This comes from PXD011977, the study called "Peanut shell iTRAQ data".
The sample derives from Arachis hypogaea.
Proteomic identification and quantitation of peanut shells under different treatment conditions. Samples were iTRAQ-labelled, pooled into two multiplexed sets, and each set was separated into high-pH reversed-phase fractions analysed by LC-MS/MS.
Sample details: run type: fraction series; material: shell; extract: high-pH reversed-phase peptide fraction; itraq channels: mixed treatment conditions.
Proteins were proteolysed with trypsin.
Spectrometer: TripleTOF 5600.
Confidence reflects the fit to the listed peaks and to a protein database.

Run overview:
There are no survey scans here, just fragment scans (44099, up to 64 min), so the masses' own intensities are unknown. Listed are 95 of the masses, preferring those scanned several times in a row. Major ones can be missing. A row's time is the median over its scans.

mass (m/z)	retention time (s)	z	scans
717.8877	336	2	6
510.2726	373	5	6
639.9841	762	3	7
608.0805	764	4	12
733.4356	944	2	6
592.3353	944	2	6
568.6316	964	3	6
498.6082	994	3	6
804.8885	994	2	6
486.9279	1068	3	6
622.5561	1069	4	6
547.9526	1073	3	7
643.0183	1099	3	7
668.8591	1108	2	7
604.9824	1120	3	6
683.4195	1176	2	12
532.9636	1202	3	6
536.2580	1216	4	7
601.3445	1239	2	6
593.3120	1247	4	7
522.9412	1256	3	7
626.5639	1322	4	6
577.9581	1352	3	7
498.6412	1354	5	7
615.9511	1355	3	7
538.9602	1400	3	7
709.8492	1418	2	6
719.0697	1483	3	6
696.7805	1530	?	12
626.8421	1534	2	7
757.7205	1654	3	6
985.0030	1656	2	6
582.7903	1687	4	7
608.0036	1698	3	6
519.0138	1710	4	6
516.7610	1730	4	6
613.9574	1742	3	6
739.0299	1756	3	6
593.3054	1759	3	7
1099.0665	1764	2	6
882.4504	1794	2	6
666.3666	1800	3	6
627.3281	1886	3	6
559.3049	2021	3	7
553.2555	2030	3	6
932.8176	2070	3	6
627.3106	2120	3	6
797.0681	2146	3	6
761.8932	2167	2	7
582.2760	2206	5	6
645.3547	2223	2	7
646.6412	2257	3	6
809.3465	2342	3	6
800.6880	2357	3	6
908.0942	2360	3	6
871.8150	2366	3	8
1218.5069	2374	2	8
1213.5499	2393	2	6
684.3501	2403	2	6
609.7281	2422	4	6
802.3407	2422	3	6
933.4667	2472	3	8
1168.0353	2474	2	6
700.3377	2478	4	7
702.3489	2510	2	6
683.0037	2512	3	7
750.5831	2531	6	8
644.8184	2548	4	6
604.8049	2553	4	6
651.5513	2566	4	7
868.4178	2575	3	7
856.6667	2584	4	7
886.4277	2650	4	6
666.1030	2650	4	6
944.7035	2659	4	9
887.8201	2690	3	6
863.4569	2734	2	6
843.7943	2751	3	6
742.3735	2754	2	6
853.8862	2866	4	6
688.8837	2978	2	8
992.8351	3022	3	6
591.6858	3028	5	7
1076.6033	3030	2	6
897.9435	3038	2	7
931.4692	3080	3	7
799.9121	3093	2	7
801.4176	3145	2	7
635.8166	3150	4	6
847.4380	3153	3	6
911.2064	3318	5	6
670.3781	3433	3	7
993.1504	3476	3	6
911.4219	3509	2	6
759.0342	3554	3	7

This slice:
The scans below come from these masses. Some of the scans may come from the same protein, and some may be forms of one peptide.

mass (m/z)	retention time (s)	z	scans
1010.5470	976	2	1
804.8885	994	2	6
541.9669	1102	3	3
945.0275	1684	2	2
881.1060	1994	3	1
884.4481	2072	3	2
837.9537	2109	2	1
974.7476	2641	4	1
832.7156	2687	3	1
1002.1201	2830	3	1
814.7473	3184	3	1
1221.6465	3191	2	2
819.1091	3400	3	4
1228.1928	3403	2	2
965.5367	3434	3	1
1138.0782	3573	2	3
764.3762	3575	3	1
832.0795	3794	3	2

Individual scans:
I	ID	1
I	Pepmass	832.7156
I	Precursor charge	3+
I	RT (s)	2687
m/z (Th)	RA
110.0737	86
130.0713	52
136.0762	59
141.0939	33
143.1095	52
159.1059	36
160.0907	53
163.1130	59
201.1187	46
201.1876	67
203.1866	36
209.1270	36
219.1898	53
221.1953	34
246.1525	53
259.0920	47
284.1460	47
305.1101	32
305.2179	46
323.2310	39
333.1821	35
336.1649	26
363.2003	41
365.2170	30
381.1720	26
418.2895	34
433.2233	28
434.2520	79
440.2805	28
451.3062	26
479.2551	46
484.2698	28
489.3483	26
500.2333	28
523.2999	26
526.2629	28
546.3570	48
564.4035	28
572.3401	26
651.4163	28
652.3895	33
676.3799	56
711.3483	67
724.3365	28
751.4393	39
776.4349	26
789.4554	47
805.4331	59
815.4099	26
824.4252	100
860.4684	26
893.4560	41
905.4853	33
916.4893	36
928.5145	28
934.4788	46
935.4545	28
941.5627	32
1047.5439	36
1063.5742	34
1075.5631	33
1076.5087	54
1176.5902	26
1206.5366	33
What it could be:
1. (+304.21)-ELEEEIENMGGHLNAYTSR: confident, 99%
From: mitochondrial processing peptidase (Ahy_A07g036377, A0A445CG04)
Interpreted peaks:
- 824.4252: y7
- 110.0737: immonium H
- 434.2520: b1
- 711.3483: y6
- 136.0762: immonium Y
- 805.4331: b4
- 676.3799: b3
- 934.4788: b5
- 363.2003: y3
- 1047.5439: b6
- 526.2629: y4
- 1176.5902: b7

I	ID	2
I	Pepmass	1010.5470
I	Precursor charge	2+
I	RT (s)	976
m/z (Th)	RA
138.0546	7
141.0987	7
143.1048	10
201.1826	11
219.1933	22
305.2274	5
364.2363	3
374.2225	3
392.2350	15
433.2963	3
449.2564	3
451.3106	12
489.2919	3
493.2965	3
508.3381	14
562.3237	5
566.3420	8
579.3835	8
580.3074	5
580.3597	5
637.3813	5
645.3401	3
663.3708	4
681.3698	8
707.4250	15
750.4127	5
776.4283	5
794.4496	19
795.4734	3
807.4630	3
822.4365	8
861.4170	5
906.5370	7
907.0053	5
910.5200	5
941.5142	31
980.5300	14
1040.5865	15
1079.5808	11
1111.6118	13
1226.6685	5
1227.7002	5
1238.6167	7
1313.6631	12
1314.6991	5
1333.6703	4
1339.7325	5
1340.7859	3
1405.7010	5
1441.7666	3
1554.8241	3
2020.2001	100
What it could be:
1. (+304.21)-STSTLFVASDQAGK(+304.21): confident, 99%
From: DUF3700 domain-containing protein (Ahy_B04g069402, A0A444ZCH6)
Interpreted peaks:
- 941.5142: b6
- 794.4496: b5
- 707.4250: y4
- 392.2350: b1
- 1040.5865: b7
- 980.5300: y7
- 508.3381: y2
- 1111.6118: b8
- 1313.6631: b10
- 451.3106: y1
- 1079.5808: y8
- 579.3835: y3
- 681.3698: b4
- 562.3237: b3-H2O
- 776.4283: b5-H2O
- 1226.6685: y9
- 1339.7325: y10
- 663.3708: b4-H2O
- 493.2965: b2
- 1441.7666: b11

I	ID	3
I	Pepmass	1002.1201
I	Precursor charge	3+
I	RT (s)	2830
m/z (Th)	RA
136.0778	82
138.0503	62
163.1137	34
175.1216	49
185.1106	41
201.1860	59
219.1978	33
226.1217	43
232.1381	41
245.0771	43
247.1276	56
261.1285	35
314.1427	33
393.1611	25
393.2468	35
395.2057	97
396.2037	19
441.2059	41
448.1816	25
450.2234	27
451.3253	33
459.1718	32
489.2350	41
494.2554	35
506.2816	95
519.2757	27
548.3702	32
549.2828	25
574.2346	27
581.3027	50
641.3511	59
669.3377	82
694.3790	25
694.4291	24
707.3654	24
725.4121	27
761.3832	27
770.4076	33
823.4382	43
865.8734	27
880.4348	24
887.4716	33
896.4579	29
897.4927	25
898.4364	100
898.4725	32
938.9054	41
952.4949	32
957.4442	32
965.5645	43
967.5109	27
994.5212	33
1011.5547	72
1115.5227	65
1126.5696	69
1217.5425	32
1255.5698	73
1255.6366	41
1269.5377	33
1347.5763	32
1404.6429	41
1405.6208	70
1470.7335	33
What it could be:
1. (+304.21)-SNYTQLDEVDMGMTYEELSVYGR: confident, 99%
From: Glutamine-dependent NAD(+) synthetase (Ahy_A04g019399, A0A445DG18)
Interpreted peaks:
- 395.2057: y3
- 506.2816: b2
- 136.0778: immonium Y
- 669.3377: b3
- 1011.5547: b6
- 1126.5696: b7
- 1115.5227: y9
- 641.3511: a3
- 581.3027: y5
- 175.1216: y1
- 823.4382: y7
- 1404.6429: y12
- 232.1381: y2
- 770.4076: b4
- 994.5212: b6-NH3
- 459.1718: int(DEVD)
- 898.4725: b5
- 694.3790: y6
- 880.4348: b5-H2O

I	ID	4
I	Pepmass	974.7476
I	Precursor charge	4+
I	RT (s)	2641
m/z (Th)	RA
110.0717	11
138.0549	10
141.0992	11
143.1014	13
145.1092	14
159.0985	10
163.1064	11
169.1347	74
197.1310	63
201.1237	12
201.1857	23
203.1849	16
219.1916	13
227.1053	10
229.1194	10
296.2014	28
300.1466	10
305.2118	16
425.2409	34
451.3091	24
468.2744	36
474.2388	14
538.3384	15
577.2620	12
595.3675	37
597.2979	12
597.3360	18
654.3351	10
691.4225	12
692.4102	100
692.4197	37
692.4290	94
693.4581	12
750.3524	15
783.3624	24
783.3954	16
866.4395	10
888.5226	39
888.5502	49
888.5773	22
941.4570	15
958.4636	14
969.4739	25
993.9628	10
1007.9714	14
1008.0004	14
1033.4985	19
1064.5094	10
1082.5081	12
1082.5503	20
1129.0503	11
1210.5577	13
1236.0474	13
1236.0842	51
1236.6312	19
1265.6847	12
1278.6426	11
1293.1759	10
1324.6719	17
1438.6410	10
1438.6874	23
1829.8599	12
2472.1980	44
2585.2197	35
What it could be:
1. (+304.21)-YEGEWLQNNPEGHGVIEVDIPVVEPVPGSK(+304.21): confident, 99%
From: MORN repeat-containing protein (Ahy_A08g039442, A0A445BWB3)
Interpreted peaks:
- 692.4290: y4
- 1236.0842: b19 2+
- 888.5502: y6
- 595.3675: y3
- 468.2744: b1
- 425.2409: int(VDIP)
- 969.4739: b5
- 1438.6874: b9
- 1082.5503: b6
- 1324.6719: b8
- 783.3954: b4
- 305.2118: whole tag
- 958.4636: b14 2+
- 1007.9714: b15 2+
- 110.0717: immonium H
- 1129.0503: b17 2+
- 654.3351: b3
- 1064.5094: b16 2+

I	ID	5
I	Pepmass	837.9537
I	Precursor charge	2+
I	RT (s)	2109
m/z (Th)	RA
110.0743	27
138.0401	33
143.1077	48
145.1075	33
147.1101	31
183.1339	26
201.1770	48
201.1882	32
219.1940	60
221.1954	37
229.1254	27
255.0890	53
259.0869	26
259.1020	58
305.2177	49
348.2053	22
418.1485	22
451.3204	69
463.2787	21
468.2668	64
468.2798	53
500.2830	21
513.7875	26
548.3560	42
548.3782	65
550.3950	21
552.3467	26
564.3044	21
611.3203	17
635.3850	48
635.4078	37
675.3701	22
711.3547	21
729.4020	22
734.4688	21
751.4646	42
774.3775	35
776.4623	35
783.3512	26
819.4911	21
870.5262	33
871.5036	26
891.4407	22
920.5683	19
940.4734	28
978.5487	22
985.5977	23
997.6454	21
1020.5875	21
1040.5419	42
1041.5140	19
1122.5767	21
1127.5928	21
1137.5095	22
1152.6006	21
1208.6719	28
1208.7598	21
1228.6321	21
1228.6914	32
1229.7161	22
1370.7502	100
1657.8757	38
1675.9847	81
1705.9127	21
What it could be:
1. (+304.21)-YWTWVSPK(+304.21): confident, 99%
From: Beta-galactosidase (Ahy_B03g068786, A0A445AAT1)
Interpreted peaks:
- 451.3204: y1
- 548.3782: y2
- 468.2798: b1
- 305.2177: whole tag
- 1040.5419: b5
- 635.4078: y3
- 734.4688: y4
- 1127.5928: b6
- 920.5683: y5

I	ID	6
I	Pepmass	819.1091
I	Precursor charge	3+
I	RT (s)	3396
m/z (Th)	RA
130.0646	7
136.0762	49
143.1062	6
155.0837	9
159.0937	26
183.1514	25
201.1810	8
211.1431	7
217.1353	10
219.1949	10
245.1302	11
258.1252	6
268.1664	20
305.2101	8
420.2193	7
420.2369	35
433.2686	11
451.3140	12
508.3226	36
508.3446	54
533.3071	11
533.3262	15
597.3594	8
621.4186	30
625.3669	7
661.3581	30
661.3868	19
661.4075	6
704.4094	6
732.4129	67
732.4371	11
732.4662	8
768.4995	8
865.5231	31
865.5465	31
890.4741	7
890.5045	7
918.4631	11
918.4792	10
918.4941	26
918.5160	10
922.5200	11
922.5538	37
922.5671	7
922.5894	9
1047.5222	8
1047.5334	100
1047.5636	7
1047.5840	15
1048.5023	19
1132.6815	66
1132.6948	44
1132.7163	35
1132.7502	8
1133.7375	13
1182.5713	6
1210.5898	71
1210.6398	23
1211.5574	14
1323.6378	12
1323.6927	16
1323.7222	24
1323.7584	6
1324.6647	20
What it could be:
1. (+304.21)-DIQAWEYIPLGPFLGK(+304.21): confident, 99%
From: fumarylacetoacetase (Ahy_B04g069550, A0A444ZCX7)
Interpreted peaks:
- 1047.5334: b6
- 1210.5898: b7
- 732.4129: b4
- 508.3446: y2
- 136.0762: immonium Y
- 1132.6948: y8
- 420.2369: b1
- 865.5465: y5
- 621.4186: y3
- 918.4941: b5
- 159.0937: immonium W
- 268.1664: int(PLG)
- 661.3868: b3
- 1323.6927: b8
- 533.3262: b2
- 451.3140: y1
- 433.2686: y5 2+
- 768.4995: y4
- 305.2101: whole tag
- 625.3669: int(PLGPFL)
- 890.5045: a5
- 211.1431: int(IP)
- 922.5671: y6

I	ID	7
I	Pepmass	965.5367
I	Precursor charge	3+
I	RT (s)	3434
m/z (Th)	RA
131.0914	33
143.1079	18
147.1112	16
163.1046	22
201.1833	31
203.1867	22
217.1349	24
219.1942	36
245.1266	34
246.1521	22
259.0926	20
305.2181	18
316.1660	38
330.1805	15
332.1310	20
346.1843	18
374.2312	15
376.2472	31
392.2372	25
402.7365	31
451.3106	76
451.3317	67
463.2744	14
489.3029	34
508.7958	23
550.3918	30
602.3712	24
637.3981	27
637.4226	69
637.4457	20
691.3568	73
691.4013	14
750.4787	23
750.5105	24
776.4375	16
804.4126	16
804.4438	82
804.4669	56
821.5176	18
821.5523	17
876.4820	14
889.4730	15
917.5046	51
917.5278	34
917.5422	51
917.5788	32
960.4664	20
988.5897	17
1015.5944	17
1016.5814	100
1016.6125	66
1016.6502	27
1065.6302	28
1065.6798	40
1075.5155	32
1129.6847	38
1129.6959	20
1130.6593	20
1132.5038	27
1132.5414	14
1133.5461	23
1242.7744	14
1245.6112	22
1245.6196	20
What it could be:
1. (+304.21)-ASNNLLVILEETGGNPFAISVK(+304.21): confident, 99%
From: Beta-galactosidase (Ahy_B03g068786, A0A445AAT1)
Interpreted peaks:
- 804.4438: b5
- 451.3106: y1
- 691.3568: b4
- 637.4226: y3
- 1016.6125: b7
- 917.5422: b6
- 1065.6798: y7
- 1129.6847: b8
- 316.1660: int(PFA)
- 376.2472: b1
- 550.3918: y2
- 750.5105: y4
- 821.5523: y5
- 463.2744: b2
- 1242.7744: b9

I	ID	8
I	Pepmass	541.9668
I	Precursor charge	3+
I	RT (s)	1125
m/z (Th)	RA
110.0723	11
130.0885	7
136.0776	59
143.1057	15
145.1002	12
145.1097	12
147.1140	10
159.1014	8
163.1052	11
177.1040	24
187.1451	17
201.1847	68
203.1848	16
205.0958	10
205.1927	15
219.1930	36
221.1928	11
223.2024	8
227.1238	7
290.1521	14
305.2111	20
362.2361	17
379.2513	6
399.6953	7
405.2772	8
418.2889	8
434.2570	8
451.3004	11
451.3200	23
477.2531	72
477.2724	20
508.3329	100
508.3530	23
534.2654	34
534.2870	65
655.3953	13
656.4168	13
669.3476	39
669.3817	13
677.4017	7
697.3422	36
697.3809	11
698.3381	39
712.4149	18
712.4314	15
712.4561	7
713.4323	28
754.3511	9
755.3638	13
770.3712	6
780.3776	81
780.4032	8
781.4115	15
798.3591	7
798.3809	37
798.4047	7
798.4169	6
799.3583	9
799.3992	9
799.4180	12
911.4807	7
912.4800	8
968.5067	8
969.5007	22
What it could be:
1. (+304.21)-GDGYTIGFGK(+304.21) as its M+1 isotope: confident, 99%
From: fumarylacetoacetase (Ahy_B04g069550, A0A444ZCX7)
Interpreted peaks:
- 508.3329: y2
- 780.3776: b5-H2O
- 477.2531: b2
- 534.2870: b3
- 136.0776: immonium Y
- 697.3422: b4
- 713.4323: y4 isotope
- 451.3200: y1
- 305.2111: whole tag
- 362.2361: b1
- 712.4314: y4
- 655.3953: y3
- 912.4800: b6 isotope
- 968.5067: b7
- 798.4047: b5
- 911.4807: b6

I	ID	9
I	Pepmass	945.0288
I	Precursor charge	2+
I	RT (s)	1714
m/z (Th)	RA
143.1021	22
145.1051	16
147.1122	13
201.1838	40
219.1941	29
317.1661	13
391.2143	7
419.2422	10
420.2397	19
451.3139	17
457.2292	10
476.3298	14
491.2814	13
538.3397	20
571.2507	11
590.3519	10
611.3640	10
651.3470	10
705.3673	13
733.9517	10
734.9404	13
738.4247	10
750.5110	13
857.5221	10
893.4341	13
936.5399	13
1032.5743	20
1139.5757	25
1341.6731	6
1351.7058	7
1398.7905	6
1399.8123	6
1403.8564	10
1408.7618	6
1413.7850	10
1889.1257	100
What it could be:
1. (+304.21)-DAVDTSFVLVSK(+304.21): confident, 99%
From: Carbohydrate kinase PfkB domain-containing protein (Ahy_A06g027821, A0A445CPX0)
Interpreted peaks:
- 1139.5757: b8
- 538.3397: y2
- 420.2397: b1
- 451.3139: y1
- 893.4341: b6
- 491.2814: b2
- 705.3673: b4
- 750.5110: y4
- 936.5399: p-NH3 2+
- 590.3519: b3
- 1351.7058: b10
- 1398.7905: y10

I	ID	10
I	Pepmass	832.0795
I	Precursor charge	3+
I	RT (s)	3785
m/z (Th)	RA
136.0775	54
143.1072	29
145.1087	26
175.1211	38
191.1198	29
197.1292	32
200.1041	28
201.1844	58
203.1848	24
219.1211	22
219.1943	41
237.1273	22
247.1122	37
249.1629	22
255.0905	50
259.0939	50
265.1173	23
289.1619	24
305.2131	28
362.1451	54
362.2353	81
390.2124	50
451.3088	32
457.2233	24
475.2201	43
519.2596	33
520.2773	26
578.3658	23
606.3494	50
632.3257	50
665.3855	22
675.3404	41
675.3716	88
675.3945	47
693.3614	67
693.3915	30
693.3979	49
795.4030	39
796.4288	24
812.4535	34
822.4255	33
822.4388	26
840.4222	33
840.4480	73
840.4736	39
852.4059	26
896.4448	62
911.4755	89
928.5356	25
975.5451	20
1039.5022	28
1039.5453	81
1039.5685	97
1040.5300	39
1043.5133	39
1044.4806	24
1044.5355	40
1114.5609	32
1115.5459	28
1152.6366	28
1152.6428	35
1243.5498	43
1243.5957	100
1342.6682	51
What it could be:
1. (+304.21)-GPFSFAQLVEAFTYLETNR: confident, 99%
From: Enoyl reductase (ER) domain-containing protein (Ahy_B03g062760, A0A444ZV87)
Interpreted peaks:
- 1243.5957: y10
- 911.4755: b6
- 675.3716: b4-H2O
- 362.2353: b1
- 1039.5453: b7
- 840.4480: b5
- 896.4448: y7
- 136.0775: immonium Y
- 1342.6682: y11
- 390.2124: y3
- 632.3257: y5
- 606.3494: b3
- 795.4030: y6
- 1043.5133: y8
- 175.1211: y1
- 519.2596: y4
- 1114.5609: y9
- 693.3915: b4
- 305.2131: whole tag
- 200.1041: int(AQ)
- 1152.6366: b8
- 822.4388: b5-H2O
- 289.1619: y2
- 578.3658: a3
- 265.1173: int(TY)

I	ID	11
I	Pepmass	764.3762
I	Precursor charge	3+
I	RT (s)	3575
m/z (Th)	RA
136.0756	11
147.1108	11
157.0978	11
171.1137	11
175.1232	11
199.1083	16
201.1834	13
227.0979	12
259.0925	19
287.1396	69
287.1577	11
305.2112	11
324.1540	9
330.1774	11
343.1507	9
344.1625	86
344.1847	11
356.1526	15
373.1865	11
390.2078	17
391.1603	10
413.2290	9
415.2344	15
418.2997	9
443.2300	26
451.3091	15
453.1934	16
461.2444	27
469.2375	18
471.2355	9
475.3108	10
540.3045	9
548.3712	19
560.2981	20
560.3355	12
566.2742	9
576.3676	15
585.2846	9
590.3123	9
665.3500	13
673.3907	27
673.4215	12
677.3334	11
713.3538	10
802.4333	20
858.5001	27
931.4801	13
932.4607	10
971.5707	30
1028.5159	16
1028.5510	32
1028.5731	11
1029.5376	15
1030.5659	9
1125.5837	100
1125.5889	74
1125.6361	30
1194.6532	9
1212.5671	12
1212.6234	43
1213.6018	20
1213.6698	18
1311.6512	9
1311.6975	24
What it could be:
1. (+42.01)-M(+15.99)LGVFSSSIVSPPEELVAAGSR: leaning, 80%
2. (+42.01)-MLGVFSSSIVSP(+15.99)PEELVAAGSR: doubtful, 10%
The site of the modification is ambiguous.
From: DUF3700 domain-containing protein (Ahy_B04g069402, A0A444ZCH6)
Interpreted peaks (first sequence):
- 1125.5889: y11
- 1212.6234: y12
- 1028.5510: y10
- 673.3907: y7
- 461.2444: y5
- 443.2300: y5-H2O
- 1311.6975: y13
- 802.4333: y8
- 390.2078: y4
- 453.1934: int(PPEE)
- 931.4801: y9
- 665.3500: int(PPEELV)
- 373.1865: y4-NH3
- 324.1540: int(PPE)

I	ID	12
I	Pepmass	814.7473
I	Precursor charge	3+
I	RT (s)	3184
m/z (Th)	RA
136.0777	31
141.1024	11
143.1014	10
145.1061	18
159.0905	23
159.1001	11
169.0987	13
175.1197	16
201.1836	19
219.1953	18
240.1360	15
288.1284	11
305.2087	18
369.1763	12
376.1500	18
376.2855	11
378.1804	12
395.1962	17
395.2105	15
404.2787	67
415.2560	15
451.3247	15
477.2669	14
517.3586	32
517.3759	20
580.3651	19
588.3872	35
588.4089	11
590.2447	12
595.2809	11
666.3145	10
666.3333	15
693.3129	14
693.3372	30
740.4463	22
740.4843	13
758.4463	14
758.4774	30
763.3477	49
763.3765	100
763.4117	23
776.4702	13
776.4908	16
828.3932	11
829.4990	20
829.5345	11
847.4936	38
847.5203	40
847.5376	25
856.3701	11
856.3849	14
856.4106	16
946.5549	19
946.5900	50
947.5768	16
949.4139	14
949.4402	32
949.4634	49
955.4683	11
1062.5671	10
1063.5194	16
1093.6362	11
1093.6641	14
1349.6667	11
What it could be:
1. (+304.21)-VIATSAVFGTEIWPAAEYGR: confident, 99%
From: PDZ domain-containing protein (Ahy_B03g063395, A0A444ZX67)
Interpreted peaks:
- 763.3765: y7
- 404.2787: b1
- 946.5900: b7
- 949.4634: y8
- 847.5203: b6
- 517.3586: b2
- 136.0777: immonium Y
- 758.4774: b5-H2O
- 159.0905: immonium W
- 829.4990: b6-H2O
- 776.4908: b5
- 175.1197: y1
- 240.1360: int(PAA)
- 395.2105: y3
- 1093.6641: b8
- 169.0987: int(PA)
- 378.1804: y3-NH3
- 369.1763: int(PAAE)
- 141.1024: int(PA-CO)
- 588.4089: b3
- 1349.6667: y12
- 595.2809: y5
- 376.2855: a1
- 666.3145: y6

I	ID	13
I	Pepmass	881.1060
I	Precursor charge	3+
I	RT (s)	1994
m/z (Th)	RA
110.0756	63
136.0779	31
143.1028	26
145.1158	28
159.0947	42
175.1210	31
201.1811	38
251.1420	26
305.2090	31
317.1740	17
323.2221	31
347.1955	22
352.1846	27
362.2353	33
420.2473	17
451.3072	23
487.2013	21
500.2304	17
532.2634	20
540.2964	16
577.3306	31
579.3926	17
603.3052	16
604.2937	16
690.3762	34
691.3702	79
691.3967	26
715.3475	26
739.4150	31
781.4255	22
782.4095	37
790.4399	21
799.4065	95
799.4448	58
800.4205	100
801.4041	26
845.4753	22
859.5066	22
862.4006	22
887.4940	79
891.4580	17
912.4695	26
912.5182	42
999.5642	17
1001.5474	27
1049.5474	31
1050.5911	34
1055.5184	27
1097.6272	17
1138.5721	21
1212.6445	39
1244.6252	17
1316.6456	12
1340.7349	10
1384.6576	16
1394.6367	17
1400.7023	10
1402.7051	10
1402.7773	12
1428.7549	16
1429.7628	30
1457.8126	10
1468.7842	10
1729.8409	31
What it could be:
1. (+304.21)-GSQNPVLENWYHLPVAYHGR: confident, 99%
From: a variant or close relative of fumarylacetoacetase (Ahy_B04g069550, A0A444ZCX7)
Interpreted peaks:
- 799.4065: y7
- 691.3702: b4
- 887.4940: b6
- 159.0947: immonium W
- 912.5182: y8
- 1212.6445: y10
- 782.4095: y7-NH3
- 362.2353: b1
- 136.0779: immonium Y
- 175.1210: y1
- 577.3306: b3
- 1049.5474: y9
- 1729.8409: b12
- 1429.7628: b10
- 532.2634: y4
- 603.3052: y5

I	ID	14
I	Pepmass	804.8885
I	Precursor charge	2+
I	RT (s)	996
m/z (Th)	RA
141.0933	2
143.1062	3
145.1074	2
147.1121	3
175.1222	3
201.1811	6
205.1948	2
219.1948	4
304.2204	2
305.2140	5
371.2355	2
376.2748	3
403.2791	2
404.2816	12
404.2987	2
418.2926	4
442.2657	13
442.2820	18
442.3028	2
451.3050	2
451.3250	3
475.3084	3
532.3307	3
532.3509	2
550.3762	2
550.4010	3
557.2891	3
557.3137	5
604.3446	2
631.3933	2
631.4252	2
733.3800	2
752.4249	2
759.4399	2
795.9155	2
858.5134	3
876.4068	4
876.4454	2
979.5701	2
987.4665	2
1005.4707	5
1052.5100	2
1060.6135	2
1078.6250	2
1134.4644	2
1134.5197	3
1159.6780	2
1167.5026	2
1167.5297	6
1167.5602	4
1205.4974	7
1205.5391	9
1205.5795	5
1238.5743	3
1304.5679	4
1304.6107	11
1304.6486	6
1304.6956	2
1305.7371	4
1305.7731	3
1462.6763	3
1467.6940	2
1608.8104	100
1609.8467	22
What it could be:
1. (+304.21)-VAEEGFDDAPVR: confident, 99%
From: Transmembrane protein (Ahy_A03g010258, A0A445DLS6)
Interpreted peaks:
- 442.2820: y4
- 404.2816: b1
- 1205.5391: y11
- 557.3137: y5
- 1005.4707: y9
- 305.2140: whole tag
- 1167.5602: b8
- 876.4068: y8
- 175.1222: y1
- 1238.5743: b9
- 1134.5197: y10
- 795.9155: p-H2O 2+
- 371.2355: y3
- 1052.5100: b7
- 987.4665: y9-H2O

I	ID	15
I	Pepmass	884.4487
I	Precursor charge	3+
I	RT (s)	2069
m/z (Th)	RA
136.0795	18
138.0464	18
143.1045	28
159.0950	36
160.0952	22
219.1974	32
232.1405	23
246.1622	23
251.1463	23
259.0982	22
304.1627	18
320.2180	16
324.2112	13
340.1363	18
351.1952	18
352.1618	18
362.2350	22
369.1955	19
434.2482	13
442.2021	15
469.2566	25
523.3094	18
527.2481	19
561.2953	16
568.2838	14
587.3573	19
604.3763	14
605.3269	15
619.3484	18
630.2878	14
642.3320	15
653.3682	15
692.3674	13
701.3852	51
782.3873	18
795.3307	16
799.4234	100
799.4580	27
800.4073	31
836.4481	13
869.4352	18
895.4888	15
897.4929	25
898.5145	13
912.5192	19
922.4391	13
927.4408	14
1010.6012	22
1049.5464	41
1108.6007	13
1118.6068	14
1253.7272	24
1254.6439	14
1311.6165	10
What it could be:
1. (+304.21)-GPQNPVLENWYHLPVAYHGR: fairly confident, 90%
From: fumarylacetoacetase (Ahy_B04g069550, A0A444ZCX7)
Interpreted peaks:
- 799.4234: y7
- 701.3852: b4
- 1049.5464: y9
- 897.4929: b6
- 232.1405: y2
- 1010.6012: b7
- 362.2350: b1
- 912.5192: y8
- 369.1955: y3
- 782.3873: y7-NH3
- 869.4352: y14-NH3 2+
- 895.4888: y8-NH3
- 568.2838: int(PVAYH)

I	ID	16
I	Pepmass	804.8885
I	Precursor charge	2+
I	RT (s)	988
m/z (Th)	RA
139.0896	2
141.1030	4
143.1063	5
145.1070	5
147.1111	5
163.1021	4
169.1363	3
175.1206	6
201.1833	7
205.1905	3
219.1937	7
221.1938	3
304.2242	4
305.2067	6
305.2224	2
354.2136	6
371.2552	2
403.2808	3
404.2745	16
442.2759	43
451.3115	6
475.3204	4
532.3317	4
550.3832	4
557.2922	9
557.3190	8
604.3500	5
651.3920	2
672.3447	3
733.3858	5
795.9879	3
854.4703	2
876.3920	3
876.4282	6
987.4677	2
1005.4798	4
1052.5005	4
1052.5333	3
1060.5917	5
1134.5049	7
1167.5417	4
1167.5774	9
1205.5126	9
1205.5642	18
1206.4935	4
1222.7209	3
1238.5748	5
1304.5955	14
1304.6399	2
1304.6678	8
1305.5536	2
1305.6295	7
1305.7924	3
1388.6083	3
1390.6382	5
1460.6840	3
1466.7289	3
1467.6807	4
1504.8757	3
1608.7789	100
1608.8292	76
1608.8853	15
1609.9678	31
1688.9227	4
Same precursor as scan 14 and at about the same time. Shared peaks include scan 14's b7, b8, b9, y1, y4, y9, y10 and y11.
What it could be:
1. (+304.21)-VAEEGFDDAPVR: confident, 99%
From: Transmembrane protein (Ahy_A03g010258, A0A445DLS6)
Interpreted peaks:
- 1608.8292: p
- 442.2759: y4
- 1205.5642: y11
- 404.2745: b1
- 1134.5049: y10
- 175.1206: y1
- 876.4282: y8
- 354.2136: y3-NH3
- 1238.5748: b9
- 604.3500: b3
- 1167.5417: b8
- 475.3204: b2
- 1005.4798: y9
- 1052.5333: b7
- 987.4677: y9-H2O

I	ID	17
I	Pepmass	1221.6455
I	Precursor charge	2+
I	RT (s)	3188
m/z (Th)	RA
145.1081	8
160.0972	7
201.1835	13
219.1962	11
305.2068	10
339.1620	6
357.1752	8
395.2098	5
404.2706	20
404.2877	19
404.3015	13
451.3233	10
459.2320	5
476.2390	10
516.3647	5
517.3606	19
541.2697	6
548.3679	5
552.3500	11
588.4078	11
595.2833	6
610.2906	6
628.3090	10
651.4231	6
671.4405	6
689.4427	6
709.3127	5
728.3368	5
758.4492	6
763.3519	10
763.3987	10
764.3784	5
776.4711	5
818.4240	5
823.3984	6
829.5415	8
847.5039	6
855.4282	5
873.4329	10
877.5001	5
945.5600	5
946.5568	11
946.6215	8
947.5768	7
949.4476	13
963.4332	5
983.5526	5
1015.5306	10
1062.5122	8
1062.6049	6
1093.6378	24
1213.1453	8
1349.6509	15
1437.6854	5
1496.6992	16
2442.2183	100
The same neutral mass as scan 12, in a different charge state and at about the same time. The peaks in common include scan 12's b1, b2, b3, b6, y3, y5, y8 and y12.
What it could be:
1. (+304.21)-VIATSAVFGTEIWPAAEYGR: confident, 99%
From: PDZ domain-containing protein (Ahy_B03g063395, A0A444ZX67)
Interpreted peaks:
- 1093.6378: b8
- 404.2877: b1
- 517.3606: b2
- 1496.6992: y13
- 1349.6509: y12
- 949.4476: y8
- 588.4078: b3
- 1213.1453: p-NH3 2+
- 1062.5122: y9
- 689.4427: b4
- 595.2833: y5
- 671.4405: b4-H2O
- 847.5039: b6
- 776.4711: b5
- 395.2098: y3

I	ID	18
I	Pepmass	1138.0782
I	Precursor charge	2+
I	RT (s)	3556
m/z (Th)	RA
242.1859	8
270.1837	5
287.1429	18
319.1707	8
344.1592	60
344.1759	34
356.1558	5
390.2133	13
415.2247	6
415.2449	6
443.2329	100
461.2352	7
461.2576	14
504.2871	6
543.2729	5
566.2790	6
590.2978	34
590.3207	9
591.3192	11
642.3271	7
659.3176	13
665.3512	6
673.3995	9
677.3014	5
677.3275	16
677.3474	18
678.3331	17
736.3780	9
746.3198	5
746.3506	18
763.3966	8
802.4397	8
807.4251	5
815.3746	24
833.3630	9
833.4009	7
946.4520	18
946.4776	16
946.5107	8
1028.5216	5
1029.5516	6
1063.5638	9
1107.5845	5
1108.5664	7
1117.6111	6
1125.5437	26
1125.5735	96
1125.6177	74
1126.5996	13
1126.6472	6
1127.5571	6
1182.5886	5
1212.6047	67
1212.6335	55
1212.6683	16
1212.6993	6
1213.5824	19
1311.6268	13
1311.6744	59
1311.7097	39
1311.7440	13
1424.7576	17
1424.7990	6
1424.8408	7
What it could be:
1. (+42.01)-MLGVFSSSIVSPPEELVAAGSR: confident, 99%
From: DUF3700 domain-containing protein (Ahy_B04g069402, A0A444ZCH6)
Interpreted peaks:
- 443.2329: b4
- 1125.5735: y11
- 344.1592: b3
- 1311.6744: y13
- 1212.6335: y12
- 590.2978: b5
- 746.3506: b7-H2O
- 287.1429: b2
- 1424.7576: y14
- 677.3275: b6
- 946.4776: b9-H2O
- 390.2133: y4
- 659.3176: b6-H2O
- 673.3995: y7
- 1063.5638: b10
- 802.4397: y8
- 319.1707: y3
- 833.4009: b8-H2O
- 1108.5664: y11-NH3
- 566.2790: int(PPEEL)
- 665.3512: int(PPEELV)
- 1028.5216: y10
- 1107.5845: y11-H2O

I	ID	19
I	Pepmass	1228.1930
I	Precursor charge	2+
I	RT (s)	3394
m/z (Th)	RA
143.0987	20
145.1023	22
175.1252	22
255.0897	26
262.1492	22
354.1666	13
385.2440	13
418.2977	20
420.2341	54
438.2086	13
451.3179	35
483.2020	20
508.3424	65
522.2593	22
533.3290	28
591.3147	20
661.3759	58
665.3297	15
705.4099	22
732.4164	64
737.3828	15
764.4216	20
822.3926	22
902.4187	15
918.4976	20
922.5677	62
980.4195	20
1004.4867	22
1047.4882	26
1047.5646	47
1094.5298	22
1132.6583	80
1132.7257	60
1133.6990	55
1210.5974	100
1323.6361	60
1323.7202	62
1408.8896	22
The same neutral mass as scan 6, at another charge and at about the same time. Recurring here: that scan's b2, b3, b4, b5, b7, y1, y2 and y6.
What it could be:
1. (+304.21)-DIQAWEYIPLGPFLGK(+304.21): confident, 99%
From: fumarylacetoacetase (Ahy_B04g069550, A0A444ZCX7)
Interpreted peaks:
- 1210.5974: b7
- 508.3424: y2
- 732.4164: b4
- 922.5677: y6
- 1132.7257: y8
- 661.3759: b3
- 420.2341: b1
- 451.3179: y1
- 533.3290: b2
- 918.4976: b5

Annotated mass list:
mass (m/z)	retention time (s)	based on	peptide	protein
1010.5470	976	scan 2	(+304.21)-STSTLFVASDQAGK(+304.21)	DUF3700 domain-containing protein (A0A444ZCH6)
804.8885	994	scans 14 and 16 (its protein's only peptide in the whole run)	(+304.21)-VAEEGFDDAPVR	Transmembrane protein (A0A445DLS6) (rests on one peptide)
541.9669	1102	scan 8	(+304.21)-GDGYTIGFGK(+304.21) as its M+1 isotope	fumarylacetoacetase (A0A444ZCX7)
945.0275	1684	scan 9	(+304.21)-DAVDTSFVLVSK(+304.21)	Carbohydrate kinase PfkB domain-containing protein (A0A445CPX0)
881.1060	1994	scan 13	(+304.21)-GSQNPVLENWYHLPVAYHGR	a variant or close relative of fumarylacetoacetase (A0A444ZCX7)
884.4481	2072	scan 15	(+304.21)-GPQNPVLENWYHLPVAYHGR	fumarylacetoacetase (A0A444ZCX7)
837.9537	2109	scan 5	(+304.21)-YWTWVSPK(+304.21)	Beta-galactosidase (A0A445AAT1)
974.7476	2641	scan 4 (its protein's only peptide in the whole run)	(+304.21)-YEGEWLQNNPEGHGVIEVDIPVVEPVPGSK(+304.21)	MORN repeat-containing protein (A0A445BWB3) (rests on one peptide)
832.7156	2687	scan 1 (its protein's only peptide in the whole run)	(+304.21)-ELEEEIENMGGHLNAYTSR	mitochondrial processing peptidase (A0A445CG04) (rests on one peptide)
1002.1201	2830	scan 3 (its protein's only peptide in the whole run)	(+304.21)-SNYTQLDEVDMGMTYEELSVYGR	Glutamine-dependent NAD(+) synthetase (A0A445DG18) (rests on one peptide)
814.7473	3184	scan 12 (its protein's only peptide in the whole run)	(+304.21)-VIATSAVFGTEIWPAAEYGR	PDZ domain-containing protein (A0A444ZX67) (rests on one peptide)
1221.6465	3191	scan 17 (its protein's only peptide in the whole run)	(+304.21)-VIATSAVFGTEIWPAAEYGR	PDZ domain-containing protein (A0A444ZX67) (rests on one peptide)
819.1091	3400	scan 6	(+304.21)-DIQAWEYIPLGPFLGK(+304.21)	fumarylacetoacetase (A0A444ZCX7)
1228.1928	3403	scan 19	(+304.21)-DIQAWEYIPLGPFLGK(+304.21)	fumarylacetoacetase (A0A444ZCX7)
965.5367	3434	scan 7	(+304.21)-ASNNLLVILEETGGNPFAISVK(+304.21)	Beta-galactosidase (A0A445AAT1)
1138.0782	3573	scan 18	(+42.01)-MLGVFSSSIVSPPEELVAAGSR	DUF3700 domain-containing protein (A0A444ZCH6)
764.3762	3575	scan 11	(+42.01)-M(+15.99)LGVFSSSIVSPPEELVAAGSR (site uncertain)	DUF3700 domain-containing protein (A0A444ZCH6)
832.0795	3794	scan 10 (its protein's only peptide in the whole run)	(+304.21)-GPFSFAQLVEAFTYLETNR	Enoyl reductase (ER) domain-containing protein (A0A444ZV87) (rests on one peptide)

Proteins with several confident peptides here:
- Scans 2, 11 and 18: 2 peptides of DUF3700 domain-containing protein (Ahy_B04g069402, A0A444ZCH6). These scans cover residues 1-22 and 140-153 of its 236 residues.
- Scans 5 and 7: 2 peptides of Beta-galactosidase (Ahy_B03g068786, A0A445AAT1). These scans cover residues 794-801 and 840-861 of its 993 residues.
- Scans 6, 8, 13, 15 and 19: 4 peptides of fumarylacetoacetase (Ahy_B04g069550, A0A444ZCX7) or of its close relatives.